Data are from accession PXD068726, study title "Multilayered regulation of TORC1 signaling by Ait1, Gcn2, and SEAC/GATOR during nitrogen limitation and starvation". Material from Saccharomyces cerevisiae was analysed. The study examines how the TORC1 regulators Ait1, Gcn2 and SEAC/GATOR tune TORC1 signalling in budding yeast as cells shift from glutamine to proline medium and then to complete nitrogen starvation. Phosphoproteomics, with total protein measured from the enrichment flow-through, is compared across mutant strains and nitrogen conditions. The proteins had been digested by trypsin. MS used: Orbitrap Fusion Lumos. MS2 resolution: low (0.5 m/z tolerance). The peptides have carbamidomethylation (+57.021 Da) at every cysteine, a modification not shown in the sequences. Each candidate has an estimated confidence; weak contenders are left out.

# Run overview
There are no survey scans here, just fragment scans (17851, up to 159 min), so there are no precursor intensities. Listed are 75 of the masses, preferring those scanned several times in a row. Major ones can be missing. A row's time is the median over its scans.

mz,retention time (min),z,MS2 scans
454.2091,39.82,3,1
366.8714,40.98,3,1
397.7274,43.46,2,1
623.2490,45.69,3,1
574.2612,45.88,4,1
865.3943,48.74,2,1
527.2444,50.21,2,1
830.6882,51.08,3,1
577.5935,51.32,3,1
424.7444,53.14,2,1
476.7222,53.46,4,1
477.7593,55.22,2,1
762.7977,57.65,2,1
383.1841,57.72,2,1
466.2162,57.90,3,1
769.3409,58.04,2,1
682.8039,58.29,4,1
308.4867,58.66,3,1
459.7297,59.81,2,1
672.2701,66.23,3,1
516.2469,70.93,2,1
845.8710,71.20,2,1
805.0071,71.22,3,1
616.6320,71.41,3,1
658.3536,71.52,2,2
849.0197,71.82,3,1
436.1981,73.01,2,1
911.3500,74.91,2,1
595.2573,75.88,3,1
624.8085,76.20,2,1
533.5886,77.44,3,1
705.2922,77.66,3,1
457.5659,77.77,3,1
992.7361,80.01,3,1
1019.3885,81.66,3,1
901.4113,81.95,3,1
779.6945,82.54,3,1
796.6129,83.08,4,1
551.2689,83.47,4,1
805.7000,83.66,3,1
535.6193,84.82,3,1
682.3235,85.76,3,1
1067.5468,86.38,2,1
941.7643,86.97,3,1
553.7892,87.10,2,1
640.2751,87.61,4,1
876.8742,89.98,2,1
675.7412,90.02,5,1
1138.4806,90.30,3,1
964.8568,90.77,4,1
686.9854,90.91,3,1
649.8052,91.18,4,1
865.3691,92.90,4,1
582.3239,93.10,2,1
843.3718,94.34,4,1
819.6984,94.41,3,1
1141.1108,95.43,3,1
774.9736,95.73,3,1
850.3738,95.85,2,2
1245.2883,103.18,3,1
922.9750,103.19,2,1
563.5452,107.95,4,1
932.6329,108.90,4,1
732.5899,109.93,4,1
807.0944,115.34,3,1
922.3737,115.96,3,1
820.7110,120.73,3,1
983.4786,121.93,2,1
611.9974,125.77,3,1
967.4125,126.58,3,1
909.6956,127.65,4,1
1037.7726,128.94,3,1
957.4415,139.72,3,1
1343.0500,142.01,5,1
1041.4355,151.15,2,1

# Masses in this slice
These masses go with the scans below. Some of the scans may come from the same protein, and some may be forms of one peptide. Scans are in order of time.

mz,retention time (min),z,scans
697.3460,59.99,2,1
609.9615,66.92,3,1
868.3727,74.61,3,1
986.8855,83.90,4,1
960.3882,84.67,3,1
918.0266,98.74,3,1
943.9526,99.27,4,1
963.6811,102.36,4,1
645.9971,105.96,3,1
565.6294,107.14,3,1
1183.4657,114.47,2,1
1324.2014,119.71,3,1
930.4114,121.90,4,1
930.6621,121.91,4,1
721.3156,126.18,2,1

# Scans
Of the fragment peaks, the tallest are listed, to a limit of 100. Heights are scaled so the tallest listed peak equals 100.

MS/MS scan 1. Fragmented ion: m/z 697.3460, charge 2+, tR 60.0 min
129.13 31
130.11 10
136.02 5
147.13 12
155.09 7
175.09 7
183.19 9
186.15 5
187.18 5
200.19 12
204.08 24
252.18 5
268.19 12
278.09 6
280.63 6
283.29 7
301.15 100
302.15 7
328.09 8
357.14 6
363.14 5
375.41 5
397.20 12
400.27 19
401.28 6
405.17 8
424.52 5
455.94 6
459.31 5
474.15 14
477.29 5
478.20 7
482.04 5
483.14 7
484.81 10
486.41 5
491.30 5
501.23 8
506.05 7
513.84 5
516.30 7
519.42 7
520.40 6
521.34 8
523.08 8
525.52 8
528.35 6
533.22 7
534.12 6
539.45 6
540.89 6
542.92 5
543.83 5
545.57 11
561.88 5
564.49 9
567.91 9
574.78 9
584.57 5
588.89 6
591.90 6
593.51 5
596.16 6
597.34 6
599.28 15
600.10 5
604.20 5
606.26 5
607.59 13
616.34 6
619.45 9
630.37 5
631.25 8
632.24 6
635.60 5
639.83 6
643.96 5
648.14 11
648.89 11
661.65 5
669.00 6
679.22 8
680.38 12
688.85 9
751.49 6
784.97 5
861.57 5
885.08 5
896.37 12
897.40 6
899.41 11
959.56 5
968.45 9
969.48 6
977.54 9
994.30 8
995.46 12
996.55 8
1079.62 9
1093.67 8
Peak identities: 301.15 (y3) | 129.13 (y1-H2O) | 204.08 (y2) | 400.27 (y4) | 995.46 (b10-H3PO4) | 397.20 (b4-H3PO4) | 200.19 (b2) | 896.37 (b9-H3PO4) | 147.13 (y1) | 899.41 (y9) | 484.81 (y10-H3PO4++) | 968.45 (y10-H3PO4) | 183.19 (b2-NH3) | 328.09 (b3) | 994.30 (b9) | 996.55 (b10-H3PO4 iso1) | 478.20 (b4-NH3) | 401.28 (y4 iso1) | 969.48 (y10-H3PO4 iso1) | 897.40 (b9-H3PO4 iso1) | 186.15 (y2-H2O)
Proposed peptide: AKQS(+79.97)PLSSDVPGK (0.98)

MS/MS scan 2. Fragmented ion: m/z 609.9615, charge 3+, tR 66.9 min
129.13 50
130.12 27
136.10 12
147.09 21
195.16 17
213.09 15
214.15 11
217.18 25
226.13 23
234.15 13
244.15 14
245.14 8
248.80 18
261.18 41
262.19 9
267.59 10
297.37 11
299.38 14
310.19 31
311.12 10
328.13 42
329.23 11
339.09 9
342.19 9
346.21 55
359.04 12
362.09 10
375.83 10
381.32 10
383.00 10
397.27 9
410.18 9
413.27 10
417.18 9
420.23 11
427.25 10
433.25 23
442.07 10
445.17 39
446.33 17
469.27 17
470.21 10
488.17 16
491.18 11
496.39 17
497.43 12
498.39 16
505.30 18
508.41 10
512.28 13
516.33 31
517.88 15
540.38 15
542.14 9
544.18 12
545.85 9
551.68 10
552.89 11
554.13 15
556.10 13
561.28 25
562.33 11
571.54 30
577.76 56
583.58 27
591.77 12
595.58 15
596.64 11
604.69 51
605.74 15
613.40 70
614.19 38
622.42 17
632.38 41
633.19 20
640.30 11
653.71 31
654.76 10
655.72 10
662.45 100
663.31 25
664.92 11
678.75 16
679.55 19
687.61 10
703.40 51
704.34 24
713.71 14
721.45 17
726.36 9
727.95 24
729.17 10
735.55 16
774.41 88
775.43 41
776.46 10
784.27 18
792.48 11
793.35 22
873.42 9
Peak identities: 662.45 (b11++) | 613.40 (b11-H3PO4++) | 577.76 (precursor-H3PO4+++) | 604.69 (b10++) | 129.13 (a1 or y1-H2O) | 261.18 (y2) | 727.95 (b12++) | 147.09 (y1) | 505.30 (y4) | 248.80 (b4-H3PO4++) | 721.45 (y6) | 469.27 (b7++) | 735.55 (b13-H3PO4++) | 427.25 (b3)
Proposed peptide: RRNS(+79.97)TNQGLTDMINK (0.85); alternatively RRNST(+79.97)NQGLTDMINK (0.10)
Too few site-determining ions to place the modification firmly.

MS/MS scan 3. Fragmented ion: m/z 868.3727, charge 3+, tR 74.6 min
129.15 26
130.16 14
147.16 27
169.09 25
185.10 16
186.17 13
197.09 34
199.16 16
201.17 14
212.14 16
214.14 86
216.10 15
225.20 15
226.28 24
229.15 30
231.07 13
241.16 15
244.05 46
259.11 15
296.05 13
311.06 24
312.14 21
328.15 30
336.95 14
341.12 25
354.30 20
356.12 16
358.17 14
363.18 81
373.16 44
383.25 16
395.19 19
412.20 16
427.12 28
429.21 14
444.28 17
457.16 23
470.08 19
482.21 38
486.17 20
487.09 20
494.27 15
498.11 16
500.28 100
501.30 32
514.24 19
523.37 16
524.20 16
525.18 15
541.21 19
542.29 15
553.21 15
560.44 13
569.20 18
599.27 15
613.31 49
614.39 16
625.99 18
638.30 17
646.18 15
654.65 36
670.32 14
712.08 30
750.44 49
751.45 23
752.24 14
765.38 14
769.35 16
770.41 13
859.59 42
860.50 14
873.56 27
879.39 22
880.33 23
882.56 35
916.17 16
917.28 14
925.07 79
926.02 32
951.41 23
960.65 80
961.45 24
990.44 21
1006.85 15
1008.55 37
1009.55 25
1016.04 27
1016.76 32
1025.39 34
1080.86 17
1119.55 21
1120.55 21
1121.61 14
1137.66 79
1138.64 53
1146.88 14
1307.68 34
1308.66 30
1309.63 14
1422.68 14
Peak identities: 500.28 (y4) | 214.14 (b2) | 363.18 (y3) | 960.65 (y17-H3PO4++) | 1137.66 (y9) | 925.07 (y16-H3PO4++) | 750.44 (y6) | 613.31 (y5) | 1008.55 (y8) | 654.65 (y11++) | 197.09 (b2-NH3) | 1307.68 (y11) | 501.30 (y4 iso1) | 712.08 (y12++) | 1308.66 (y11 iso1) | 328.15 (b3) | 147.16 (y1) | 129.15 (y1-H2O) | 751.45 (y6 iso1) | 457.16 (b4) | 879.39 (y7) | 1119.55 (y9-H2O) | 625.99 (y10++) | 614.39 (y5 iso1) | 769.35 (y13++) | 259.11 (y2-NH3) | 1422.68 (y12) | 429.21 (a4)
Proposed peptide: VNNEEAIS(+79.97)EDDGIEEEHIHSEK (0.99)

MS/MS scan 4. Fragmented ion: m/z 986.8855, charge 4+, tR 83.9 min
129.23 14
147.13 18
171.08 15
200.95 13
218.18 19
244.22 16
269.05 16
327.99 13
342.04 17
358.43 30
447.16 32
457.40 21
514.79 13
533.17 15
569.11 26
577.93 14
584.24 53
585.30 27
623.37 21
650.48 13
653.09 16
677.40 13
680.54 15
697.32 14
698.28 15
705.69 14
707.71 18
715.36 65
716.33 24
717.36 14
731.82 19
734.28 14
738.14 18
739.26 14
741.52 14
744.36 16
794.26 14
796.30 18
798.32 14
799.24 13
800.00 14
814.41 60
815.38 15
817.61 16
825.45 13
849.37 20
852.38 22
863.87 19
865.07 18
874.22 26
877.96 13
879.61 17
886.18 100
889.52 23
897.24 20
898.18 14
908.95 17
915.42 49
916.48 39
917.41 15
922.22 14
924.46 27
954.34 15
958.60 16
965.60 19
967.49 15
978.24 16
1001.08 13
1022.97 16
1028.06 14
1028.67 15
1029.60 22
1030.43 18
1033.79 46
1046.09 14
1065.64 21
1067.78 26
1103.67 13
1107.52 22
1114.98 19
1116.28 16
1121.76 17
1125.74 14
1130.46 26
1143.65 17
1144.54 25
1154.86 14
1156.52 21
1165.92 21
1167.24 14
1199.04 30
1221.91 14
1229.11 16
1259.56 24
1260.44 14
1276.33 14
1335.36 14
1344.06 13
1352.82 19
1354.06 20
Peak identities: 715.36 (y6) | 814.41 (y7) | 584.24 (y5) | 915.42 (y8) | 447.16 (y4) | 585.30 (y5 iso1) | 1130.46 (b20-H3PO4++) | 716.33 (y6 iso1) | 218.18 (y2) | 147.13 (y1) | 1143.65 (y10) | 269.05 (a2) | 815.38 (y7 iso1) | 698.28 (y6-NH3) | 1344.06 (b23++)
Proposed peptide: ES(+79.97)GEHTDEESNSS(+79.97)PEHDCGLSNQDDLTVMHTQAK (0.25); alternatively ESGEHT(+79.97)DEESNSS(+79.97)PEHDCGLSNQDDLTVMHTQAK (0.15); alternatively ESGEHTDEES(+79.97)NSS(+79.97)PEHDCGLSNQDDLTVMHTQAK (0.15); alternatively ESGEHTDEESNS(+79.97)S(+79.97)PEHDCGLSNQDDLTVMHTQAK (0.10)
Too few site-determining ions to place the modification firmly.

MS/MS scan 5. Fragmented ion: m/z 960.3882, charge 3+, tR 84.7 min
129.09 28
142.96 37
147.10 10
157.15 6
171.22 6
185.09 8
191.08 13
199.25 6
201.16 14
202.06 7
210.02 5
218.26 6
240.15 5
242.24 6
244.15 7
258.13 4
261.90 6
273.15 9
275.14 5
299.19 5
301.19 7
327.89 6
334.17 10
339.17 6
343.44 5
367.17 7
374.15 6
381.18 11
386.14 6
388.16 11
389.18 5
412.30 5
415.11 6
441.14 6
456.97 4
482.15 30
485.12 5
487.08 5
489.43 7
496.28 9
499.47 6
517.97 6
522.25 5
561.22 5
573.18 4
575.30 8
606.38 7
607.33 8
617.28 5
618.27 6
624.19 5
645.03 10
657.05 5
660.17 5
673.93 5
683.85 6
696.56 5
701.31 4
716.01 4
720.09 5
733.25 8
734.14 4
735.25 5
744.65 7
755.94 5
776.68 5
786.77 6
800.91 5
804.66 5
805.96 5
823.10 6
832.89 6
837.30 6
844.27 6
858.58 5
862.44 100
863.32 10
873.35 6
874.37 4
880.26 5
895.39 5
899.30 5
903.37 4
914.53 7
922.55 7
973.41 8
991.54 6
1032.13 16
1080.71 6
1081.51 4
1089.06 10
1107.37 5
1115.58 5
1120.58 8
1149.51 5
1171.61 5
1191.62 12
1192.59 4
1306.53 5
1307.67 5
Peak identities: 862.44 (y7) | 129.09 (y1-H2O) | 1032.13 (y18-H3PO4++) | 201.16 (b2-H2O) | 191.08 (a2) | 1191.62 (y10) | 388.16 (y3) | 334.17 (b3) | 147.10 (y1) | 863.32 (y7 iso1) | 496.28 (y8++) | 973.41 (y8-H2O) | 733.25 (y6) | 1120.58 (y9) | 606.38 (b6) | 489.43 (y4) | 991.54 (y8) | 275.14 (y2) | 1306.53 (y11) | 1192.59 (y10 iso1) | 701.31 (b7-H2O) | 734.14 (y6 iso1)
Proposed peptide: SMDSNAIAEEQDS(+79.97)DDAEEEDETLKK (0.98)

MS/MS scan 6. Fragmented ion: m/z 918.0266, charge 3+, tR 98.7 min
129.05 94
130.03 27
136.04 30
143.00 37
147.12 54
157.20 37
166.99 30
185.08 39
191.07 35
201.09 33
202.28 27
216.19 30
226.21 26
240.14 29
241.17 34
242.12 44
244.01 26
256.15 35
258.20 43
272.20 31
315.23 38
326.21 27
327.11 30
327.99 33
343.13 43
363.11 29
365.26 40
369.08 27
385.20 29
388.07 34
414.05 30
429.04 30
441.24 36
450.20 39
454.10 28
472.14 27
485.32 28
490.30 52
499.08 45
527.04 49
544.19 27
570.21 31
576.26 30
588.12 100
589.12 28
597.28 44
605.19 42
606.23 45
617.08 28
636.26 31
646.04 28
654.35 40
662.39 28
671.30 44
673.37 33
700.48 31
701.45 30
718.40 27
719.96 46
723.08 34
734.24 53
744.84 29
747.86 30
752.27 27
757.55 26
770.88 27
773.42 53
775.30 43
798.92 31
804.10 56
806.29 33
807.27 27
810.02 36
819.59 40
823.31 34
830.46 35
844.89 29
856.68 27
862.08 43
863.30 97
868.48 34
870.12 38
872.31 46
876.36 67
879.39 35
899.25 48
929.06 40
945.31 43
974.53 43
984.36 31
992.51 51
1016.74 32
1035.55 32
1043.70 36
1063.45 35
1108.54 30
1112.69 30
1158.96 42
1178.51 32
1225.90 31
Peak identities: 863.30 (y7) | 147.12 (y1) | 734.24 (y6) | 490.30 (y4) | 992.51 (y8) | 945.31 (b17++) | 605.19 (y5) | 1063.45 (y9) | 201.09 (b2-H3PO4) | 1178.51 (y10) | 414.05 (b3) | 844.89 (b15++)
Proposed peptide: S(+79.97)MDSNAIAEEQDSDDAEEEDETLK selected as M+1 (0.50); alternatively SMDSNAIAEEQDS(+79.97)DDAEEEDETLK selected as M+1 (0.40); alternatively SMDS(+79.97)NAIAEEQDSDDAEEEDETLK selected as M+1 (0.05)
Too few site-determining ions to place the modification firmly.

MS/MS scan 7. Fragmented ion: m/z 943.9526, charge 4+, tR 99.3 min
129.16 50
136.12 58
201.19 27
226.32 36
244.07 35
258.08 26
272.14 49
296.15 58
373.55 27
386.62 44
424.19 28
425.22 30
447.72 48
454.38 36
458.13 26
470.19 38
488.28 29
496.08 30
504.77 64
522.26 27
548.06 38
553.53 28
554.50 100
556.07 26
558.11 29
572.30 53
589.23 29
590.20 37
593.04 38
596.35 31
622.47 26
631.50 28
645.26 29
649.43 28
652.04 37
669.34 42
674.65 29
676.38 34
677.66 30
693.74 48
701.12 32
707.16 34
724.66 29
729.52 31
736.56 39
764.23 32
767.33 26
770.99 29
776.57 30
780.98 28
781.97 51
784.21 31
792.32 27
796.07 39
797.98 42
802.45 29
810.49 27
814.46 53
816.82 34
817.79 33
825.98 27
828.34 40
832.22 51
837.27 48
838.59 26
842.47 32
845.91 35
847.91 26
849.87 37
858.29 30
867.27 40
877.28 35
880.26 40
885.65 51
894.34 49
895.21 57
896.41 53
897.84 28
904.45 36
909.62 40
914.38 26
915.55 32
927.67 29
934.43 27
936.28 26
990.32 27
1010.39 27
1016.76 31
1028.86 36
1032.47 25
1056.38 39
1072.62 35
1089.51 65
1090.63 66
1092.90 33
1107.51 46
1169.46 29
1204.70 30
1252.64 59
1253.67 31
Peak identities: 554.50 (b10++) | 1089.51 (y9) | 504.77 (b9++) | 1252.64 (y10) | 136.12 (imm Y) | 814.46 (y7) | 572.30 (y5) | 894.34 (b8) | 272.14 (y2) | 447.72 (b8++) | 1107.51 (b10) | 1253.67 (y10 iso1) | 724.66 (b13++) | 258.08 (y4++)
Proposed peptide: HPTSTQNQNVLLNEQFSPNNQQYFQNQGENPR selected as M+1 (0.90)

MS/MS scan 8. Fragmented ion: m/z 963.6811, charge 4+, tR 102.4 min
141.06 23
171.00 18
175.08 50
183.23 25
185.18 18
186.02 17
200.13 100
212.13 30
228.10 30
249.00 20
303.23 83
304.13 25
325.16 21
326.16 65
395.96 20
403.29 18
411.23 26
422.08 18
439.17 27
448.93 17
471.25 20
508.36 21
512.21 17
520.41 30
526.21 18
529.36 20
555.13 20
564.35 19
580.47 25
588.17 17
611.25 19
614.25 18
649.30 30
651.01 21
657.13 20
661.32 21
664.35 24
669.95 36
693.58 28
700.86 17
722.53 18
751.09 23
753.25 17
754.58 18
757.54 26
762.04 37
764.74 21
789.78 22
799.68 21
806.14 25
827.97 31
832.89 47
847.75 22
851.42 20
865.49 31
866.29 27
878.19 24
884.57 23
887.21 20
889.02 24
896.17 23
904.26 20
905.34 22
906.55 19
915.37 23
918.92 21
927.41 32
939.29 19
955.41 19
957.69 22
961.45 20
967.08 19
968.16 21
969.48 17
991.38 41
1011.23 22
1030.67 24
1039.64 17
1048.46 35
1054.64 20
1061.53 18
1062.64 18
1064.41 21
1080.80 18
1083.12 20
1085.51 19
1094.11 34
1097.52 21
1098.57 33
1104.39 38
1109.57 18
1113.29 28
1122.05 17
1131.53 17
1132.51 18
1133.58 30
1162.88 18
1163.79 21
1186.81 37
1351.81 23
Peak identities: 200.13 (a2) | 303.23 (y2) | 175.08 (y1) | 991.38 (y17-H3PO4++) | 669.95 (y11++) | 1048.46 (y18-H3PO4++) | 228.10 (b2) | 649.30 (b6-NH3) | 439.17 (b4) | 325.16 (b3) | 1163.79 (b22++) | 1097.52 (y18++ or b21-H2O++) | 887.21 (b18++) | 955.41 (b9) | 564.35 (y9++) | 939.29 (precursor-H3PO4++++) | 753.25 (b7)
Proposed peptide: NLPNNISTTGGNTFGGLNET(+79.97)ENTSPNPARS(+79.97)SMDKR (0.15); alternatively NLPNNISTTGGNTFGGLNETENTS(+79.97)PNPARS(+79.97)SMDKR (0.15); alternatively NLPNNISTTGGNTFGGLNET(+79.97)ENTSPNPARSS(+79.97)MDKR (0.15); alternatively NLPNNISTTGGNTFGGLNETENTS(+79.97)PNPARSS(+79.97)MDKR (0.10)
Too few site-determining ions to place the modification firmly.

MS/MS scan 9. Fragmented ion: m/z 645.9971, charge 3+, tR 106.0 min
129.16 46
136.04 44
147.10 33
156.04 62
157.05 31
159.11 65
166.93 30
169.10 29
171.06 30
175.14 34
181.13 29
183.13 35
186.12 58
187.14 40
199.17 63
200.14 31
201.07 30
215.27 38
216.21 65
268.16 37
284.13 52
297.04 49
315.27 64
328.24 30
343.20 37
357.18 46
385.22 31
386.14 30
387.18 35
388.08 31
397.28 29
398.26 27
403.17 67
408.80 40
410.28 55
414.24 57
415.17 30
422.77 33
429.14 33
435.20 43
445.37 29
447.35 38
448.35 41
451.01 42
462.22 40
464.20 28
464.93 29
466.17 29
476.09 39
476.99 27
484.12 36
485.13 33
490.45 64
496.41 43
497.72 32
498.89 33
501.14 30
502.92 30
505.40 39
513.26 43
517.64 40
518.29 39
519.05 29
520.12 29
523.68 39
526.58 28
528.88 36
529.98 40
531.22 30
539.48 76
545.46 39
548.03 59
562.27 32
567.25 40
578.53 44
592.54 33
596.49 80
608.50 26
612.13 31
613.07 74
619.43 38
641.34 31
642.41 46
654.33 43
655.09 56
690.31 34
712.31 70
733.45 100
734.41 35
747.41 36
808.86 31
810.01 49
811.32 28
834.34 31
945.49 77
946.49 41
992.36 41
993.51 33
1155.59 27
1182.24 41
Peak identities: 945.49 (y8) | 712.31 (y12++) | 159.11 (a2) | 156.04 (y1) | 414.24 (b4) | 284.13 (y2) | 578.53 (y10++) | 513.26 (b5) | 496.41 (b9++) | 946.49 (y8 iso1) | 529.98 (y9++) | 169.10 (b2-H2O) | 397.28 (y3) | 464.20 (y8-H2O++) | 811.32 (y14++) | 1155.59 (y10)
Proposed peptide: VSQVVTS(+79.97)PIGEFQSIKH (0.90); alternatively VSQVVT(+79.97)SPIGEFQSIKH (0.05)
Too few site-determining ions to place the modification firmly.

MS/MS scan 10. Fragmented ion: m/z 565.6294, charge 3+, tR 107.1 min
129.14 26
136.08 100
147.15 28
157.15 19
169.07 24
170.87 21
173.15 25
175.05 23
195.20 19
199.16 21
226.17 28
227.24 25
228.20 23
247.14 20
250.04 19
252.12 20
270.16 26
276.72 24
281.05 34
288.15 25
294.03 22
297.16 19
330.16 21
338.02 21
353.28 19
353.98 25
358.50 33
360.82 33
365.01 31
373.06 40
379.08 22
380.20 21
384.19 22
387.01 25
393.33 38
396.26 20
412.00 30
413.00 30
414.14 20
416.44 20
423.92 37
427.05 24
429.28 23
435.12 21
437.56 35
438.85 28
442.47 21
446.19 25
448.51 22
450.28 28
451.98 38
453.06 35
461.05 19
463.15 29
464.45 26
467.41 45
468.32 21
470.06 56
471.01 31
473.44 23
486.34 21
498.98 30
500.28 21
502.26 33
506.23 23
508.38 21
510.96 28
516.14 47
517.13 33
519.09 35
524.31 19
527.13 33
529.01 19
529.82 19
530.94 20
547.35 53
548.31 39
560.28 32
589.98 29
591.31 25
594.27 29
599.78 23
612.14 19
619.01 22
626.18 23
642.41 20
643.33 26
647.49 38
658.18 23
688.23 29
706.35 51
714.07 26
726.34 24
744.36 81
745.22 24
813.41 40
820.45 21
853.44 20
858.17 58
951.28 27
Peak identities: 744.36 (y7) | 373.06 (y7++) | 647.49 (y6) | 560.28 (y5) | 270.16 (b2 or b5-H3PO4++) | 129.14 (a1) | 446.19 (y4) | 745.22 (y7 iso1) | 175.05 (y1) | 486.34 (y9++) | 252.12 (b2-H2O)
Proposed peptide: RLSIS(+79.97)SLNPSNALSR (0.55); alternatively RLS(+79.97)ISSLNPSNALSR (0.40); alternatively RLSISS(+79.97)LNPSNALSR (0.05)
Too few site-determining ions to place the modification firmly.

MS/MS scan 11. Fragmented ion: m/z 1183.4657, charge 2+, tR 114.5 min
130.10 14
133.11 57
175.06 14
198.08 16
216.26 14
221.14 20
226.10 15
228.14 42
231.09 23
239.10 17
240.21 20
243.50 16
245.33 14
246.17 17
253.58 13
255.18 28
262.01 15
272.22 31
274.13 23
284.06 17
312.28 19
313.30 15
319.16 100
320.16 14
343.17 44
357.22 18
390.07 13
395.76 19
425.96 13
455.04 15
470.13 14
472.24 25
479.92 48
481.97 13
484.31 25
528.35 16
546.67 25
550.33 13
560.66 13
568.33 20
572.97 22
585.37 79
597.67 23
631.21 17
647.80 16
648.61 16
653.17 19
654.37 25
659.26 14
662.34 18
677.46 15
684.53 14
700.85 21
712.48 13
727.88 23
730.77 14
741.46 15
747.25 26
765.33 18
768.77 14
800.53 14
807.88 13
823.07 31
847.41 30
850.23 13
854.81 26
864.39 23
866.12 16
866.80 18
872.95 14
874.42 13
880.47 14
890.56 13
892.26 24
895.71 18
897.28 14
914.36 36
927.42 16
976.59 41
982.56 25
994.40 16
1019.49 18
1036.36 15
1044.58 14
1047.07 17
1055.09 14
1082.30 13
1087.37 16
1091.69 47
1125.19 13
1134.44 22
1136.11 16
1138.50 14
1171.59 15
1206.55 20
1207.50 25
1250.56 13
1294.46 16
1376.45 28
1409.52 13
Peak identities: 319.16 (b3) | 585.37 (y5) | 1091.69 (y9) | 343.17 (y3) | 976.59 (y8) | 272.22 (y2) | 847.41 (y7) | 255.18 (y2-NH3) | 472.24 (y4) | 892.26 (b8) | 864.39 (a8) | 1134.44 (precursor-H3PO4++) | 568.33 (y5-NH3) | 1206.55 (y10) | 175.06 (y1) | 874.42 (b8-H2O)
Proposed peptide: TGCISEEDTS(+79.97)DDEFDIEAPR (0.55); alternatively TGCISEEDT(+79.97)SDDEFDIEAPR (0.40)
Too few site-determining ions to place the modification firmly.

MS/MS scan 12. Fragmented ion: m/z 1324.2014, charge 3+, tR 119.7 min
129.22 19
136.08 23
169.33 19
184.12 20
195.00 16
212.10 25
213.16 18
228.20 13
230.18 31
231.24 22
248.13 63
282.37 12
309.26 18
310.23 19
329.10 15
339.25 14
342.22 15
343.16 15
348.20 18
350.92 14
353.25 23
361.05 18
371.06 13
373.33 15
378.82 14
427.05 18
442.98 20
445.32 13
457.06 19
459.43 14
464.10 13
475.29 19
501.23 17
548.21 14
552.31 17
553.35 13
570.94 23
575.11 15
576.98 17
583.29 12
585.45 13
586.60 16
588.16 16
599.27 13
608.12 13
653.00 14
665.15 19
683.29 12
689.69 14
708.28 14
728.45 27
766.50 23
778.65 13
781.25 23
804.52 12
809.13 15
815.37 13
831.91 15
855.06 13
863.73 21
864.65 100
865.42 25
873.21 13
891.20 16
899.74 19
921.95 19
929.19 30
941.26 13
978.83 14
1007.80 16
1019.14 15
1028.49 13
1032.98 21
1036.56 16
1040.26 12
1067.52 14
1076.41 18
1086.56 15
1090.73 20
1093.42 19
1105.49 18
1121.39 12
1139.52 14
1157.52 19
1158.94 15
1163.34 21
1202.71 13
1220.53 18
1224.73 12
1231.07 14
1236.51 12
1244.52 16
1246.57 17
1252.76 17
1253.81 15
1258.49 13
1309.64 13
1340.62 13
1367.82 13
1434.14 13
Peak identities: 864.65 (y15++) | 248.13 (y2) | 230.18 (b4++ or y2-H2O) | 929.19 (y16++) | 212.10 (b2-NH3) | 136.08 (imm Y) | 475.29 (y4) | 361.05 (y3) | 1220.53 (b20++) | 978.83 (y17++) | 804.52 (y7)
Proposed peptide: NNDDDDDDS(+79.97)YDEYEDDVEPVNDLNRDSQ(+0.98)LNITK (0.15); alternatively NNDDDDDDS(+79.97)YDEYEDDVEPVN(+0.98)DLNRDSQLNITK (0.15); alternatively NNDDDDDDS(+79.97)YDEYEDDVEPVNDLN(+0.98)RDSQLNITK (0.10); alternatively NNDDDDDDS(+79.97)YDEYEDDVEPVNDLNRDSQLNITK selected as M+1 (0.05)
The 1 Da shift has two readings: isotope or deamidation.

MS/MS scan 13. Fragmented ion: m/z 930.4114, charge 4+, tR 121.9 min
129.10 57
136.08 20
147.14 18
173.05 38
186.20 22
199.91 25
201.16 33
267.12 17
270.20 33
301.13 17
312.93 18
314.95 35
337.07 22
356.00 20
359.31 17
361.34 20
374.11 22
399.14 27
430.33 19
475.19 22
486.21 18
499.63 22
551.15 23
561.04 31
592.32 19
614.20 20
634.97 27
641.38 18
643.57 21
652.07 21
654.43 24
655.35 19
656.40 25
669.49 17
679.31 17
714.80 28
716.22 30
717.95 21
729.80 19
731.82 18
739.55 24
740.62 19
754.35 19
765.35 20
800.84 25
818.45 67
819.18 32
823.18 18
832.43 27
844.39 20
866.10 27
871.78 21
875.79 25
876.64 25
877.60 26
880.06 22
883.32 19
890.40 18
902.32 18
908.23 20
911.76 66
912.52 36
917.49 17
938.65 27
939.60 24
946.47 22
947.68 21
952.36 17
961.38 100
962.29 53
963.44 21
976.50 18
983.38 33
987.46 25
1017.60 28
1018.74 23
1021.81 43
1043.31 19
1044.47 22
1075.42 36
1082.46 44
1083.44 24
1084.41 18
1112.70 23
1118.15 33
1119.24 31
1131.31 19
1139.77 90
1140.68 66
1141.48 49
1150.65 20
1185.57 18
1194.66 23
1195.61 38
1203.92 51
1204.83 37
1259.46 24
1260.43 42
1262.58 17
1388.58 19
Peak identities: 961.38 (y17++) | 1139.77 (y20++) | 818.45 (y14++) | 911.76 (y16++) | 1203.92 (y21++) | 1082.46 (y19++) | 1021.81 (y27+++) | 1260.43 (y22++) | 173.05 (a2) | 1118.15 (y29+++) | 270.20 (b3-H3PO4) | 201.16 (b2) | 983.38 (y26+++) | 1017.60 (y18++) | 399.14 (b4-H3PO4) | 654.43 (y11++) | 361.34 (y3) | 1043.31 (b19-H3PO4++ or a9) | 729.80 (b13-H3PO4++) | 890.40 (y8-H2O)
Proposed peptide: AES(+79.97)ECDLDAEIKDEIVADVNDRENSETTEVSR (0.99)

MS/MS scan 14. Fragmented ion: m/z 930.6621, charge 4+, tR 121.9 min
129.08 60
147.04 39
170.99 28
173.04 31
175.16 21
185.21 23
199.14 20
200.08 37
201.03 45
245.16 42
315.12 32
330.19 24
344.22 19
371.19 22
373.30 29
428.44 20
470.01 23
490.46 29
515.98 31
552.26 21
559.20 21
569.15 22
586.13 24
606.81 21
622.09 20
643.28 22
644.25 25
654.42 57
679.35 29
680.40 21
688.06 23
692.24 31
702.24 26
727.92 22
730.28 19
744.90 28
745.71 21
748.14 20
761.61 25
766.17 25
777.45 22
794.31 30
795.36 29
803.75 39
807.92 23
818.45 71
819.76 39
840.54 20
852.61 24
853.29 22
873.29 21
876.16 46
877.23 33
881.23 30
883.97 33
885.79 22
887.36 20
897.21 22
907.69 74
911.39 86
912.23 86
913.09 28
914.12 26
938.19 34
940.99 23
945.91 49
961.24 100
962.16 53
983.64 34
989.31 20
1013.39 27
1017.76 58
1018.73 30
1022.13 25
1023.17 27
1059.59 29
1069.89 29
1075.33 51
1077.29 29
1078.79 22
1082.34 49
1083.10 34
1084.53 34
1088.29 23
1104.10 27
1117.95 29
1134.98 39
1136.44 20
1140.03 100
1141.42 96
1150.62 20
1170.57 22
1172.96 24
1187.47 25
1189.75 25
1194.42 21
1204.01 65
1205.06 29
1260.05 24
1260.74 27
Peak identities: 1140.03 (y20++ or b20-H2O++) | 961.24 (y17++) | 911.39 (y16++) | 818.45 (y14++) | 1204.01 (y21++) | 1017.76 (y18++) | 654.42 (y11++) | 1082.34 (y19++) | 201.03 (b2) | 692.24 (y6) | 173.04 (a2) | 794.31 (b14-H3PO4++) | 490.46 (y4) | 1260.05 (y22++) | 559.20 (b5-H3PO4) | 175.16 (y1) | 344.22 (y3-NH3)
Proposed peptide: AES(+79.97)ECDLDAEIKDEIVADVNDRENSETTEVSR selected as M+1 (0.98)

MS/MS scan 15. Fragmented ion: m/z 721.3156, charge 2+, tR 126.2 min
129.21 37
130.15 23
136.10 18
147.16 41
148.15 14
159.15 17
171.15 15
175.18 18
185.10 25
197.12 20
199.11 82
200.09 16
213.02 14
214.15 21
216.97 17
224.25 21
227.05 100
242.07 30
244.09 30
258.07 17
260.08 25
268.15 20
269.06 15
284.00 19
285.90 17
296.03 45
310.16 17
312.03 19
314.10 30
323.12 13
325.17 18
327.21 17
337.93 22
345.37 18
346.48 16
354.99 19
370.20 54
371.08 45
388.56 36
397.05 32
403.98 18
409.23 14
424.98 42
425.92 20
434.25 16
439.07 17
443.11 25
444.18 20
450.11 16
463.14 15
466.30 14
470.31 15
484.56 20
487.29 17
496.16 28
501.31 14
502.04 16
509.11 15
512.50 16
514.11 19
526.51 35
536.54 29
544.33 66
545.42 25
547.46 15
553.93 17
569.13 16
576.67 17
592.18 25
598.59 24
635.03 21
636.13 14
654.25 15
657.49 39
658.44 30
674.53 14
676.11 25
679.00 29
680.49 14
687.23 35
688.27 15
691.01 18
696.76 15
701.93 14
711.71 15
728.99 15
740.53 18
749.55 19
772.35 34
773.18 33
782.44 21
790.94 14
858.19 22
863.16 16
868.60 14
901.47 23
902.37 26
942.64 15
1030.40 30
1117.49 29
Peak identities: 227.05 (b2-H3PO4) | 544.33 (y5) | 370.20 (y3-H2O) | 147.16 (y1) | 657.49 (y6) | 129.21 (y1-H2O) | 687.23 (b6-H3PO4) | 772.35 (y7) | 314.10 (b3-H3PO4) | 1030.40 (y9) | 1117.49 (y10) | 443.11 (b4-H3PO4) | 260.08 (y2) | 545.42 (y5 iso1) | 901.47 (y8) | 325.17 (b2) | 487.29 (y4) | 688.27 (b6-H3PO4 iso1) | 470.31 (y4-NH3)
Proposed peptide: (+42.01)-S(+79.97)DSEEDLGVQLK (0.75); alternatively (+42.01)-SDS(+79.97)EEDLGVQLK (0.25)
Too few site-determining ions to place the modification firmly.

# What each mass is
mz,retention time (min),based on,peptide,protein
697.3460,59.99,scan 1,AKQS(+79.97)PLSSDVPGK,MIL1
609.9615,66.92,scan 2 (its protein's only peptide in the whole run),RRNS(+79.97)TNQGLTDMINK (site uncertain),NDC80 (rests on one peptide)
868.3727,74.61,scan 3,VNNEEAIS(+79.97)EDDGIEEEHIHSEK,GEA2
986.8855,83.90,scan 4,ES(+79.97)GEHTDEESNSS(+79.97)PEHDCGLSNQDDLTVMHTQAK (only a guess),"MIL1, if the peptide is right"
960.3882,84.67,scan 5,SMDSNAIAEEQDS(+79.97)DDAEEEDETLKK,ATG1
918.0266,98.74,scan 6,S(+79.97)MDSNAIAEEQDSDDAEEEDETLK selected as M+1 (site uncertain),ATG1
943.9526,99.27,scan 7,HPTSTQNQNVLLNEQFSPNNQQYFQNQGENPR selected as M+1,ATG1
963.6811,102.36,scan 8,NLPNNISTTGGNTFGGLNET(+79.97)ENTSPNPARS(+79.97)SMDKR (only a guess),"NHX1, if the peptide is right"
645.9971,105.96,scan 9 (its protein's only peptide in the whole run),VSQVVTS(+79.97)PIGEFQSIKH (site uncertain),SPT21 (rests on one peptide)
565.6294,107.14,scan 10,RLSIS(+79.97)SLNPSNALSR (site uncertain),ATG1
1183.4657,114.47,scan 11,TGCISEEDTS(+79.97)DDEFDIEAPR (site uncertain),NHX1
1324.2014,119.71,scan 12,NNDDDDDDS(+79.97)YDEYEDDVEPVNDLNRDSQ(+0.98)LNITK (only a guess),"MIL1, if the peptide is right"
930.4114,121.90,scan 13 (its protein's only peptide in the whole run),AES(+79.97)ECDLDAEIKDEIVADVNDRENSETTEVSR,RAT1 (rests on one peptide)
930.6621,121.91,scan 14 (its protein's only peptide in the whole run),AES(+79.97)ECDLDAEIKDEIVADVNDRENSETTEVSR selected as M+1,RAT1 (rests on one peptide)
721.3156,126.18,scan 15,(+42.01)-S(+79.97)DSEEDLGVQLK (site uncertain),MIL1

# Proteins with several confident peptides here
- Scans 1 and 15: 2 peptides of Probable lipase MIL1 (MIL1, P43564). These scans cover residues 2-13 and 432-444 of its 1073 residues. Scans 4 and 12 may belong here too.
- Scans 5, 6, 7 and 10: 4 peptides of Serine/threonine-protein kinase ATG1 (ATG1, P53104). These scans cover residues 458-489, 513-527 and 635-659 of its 897 residues.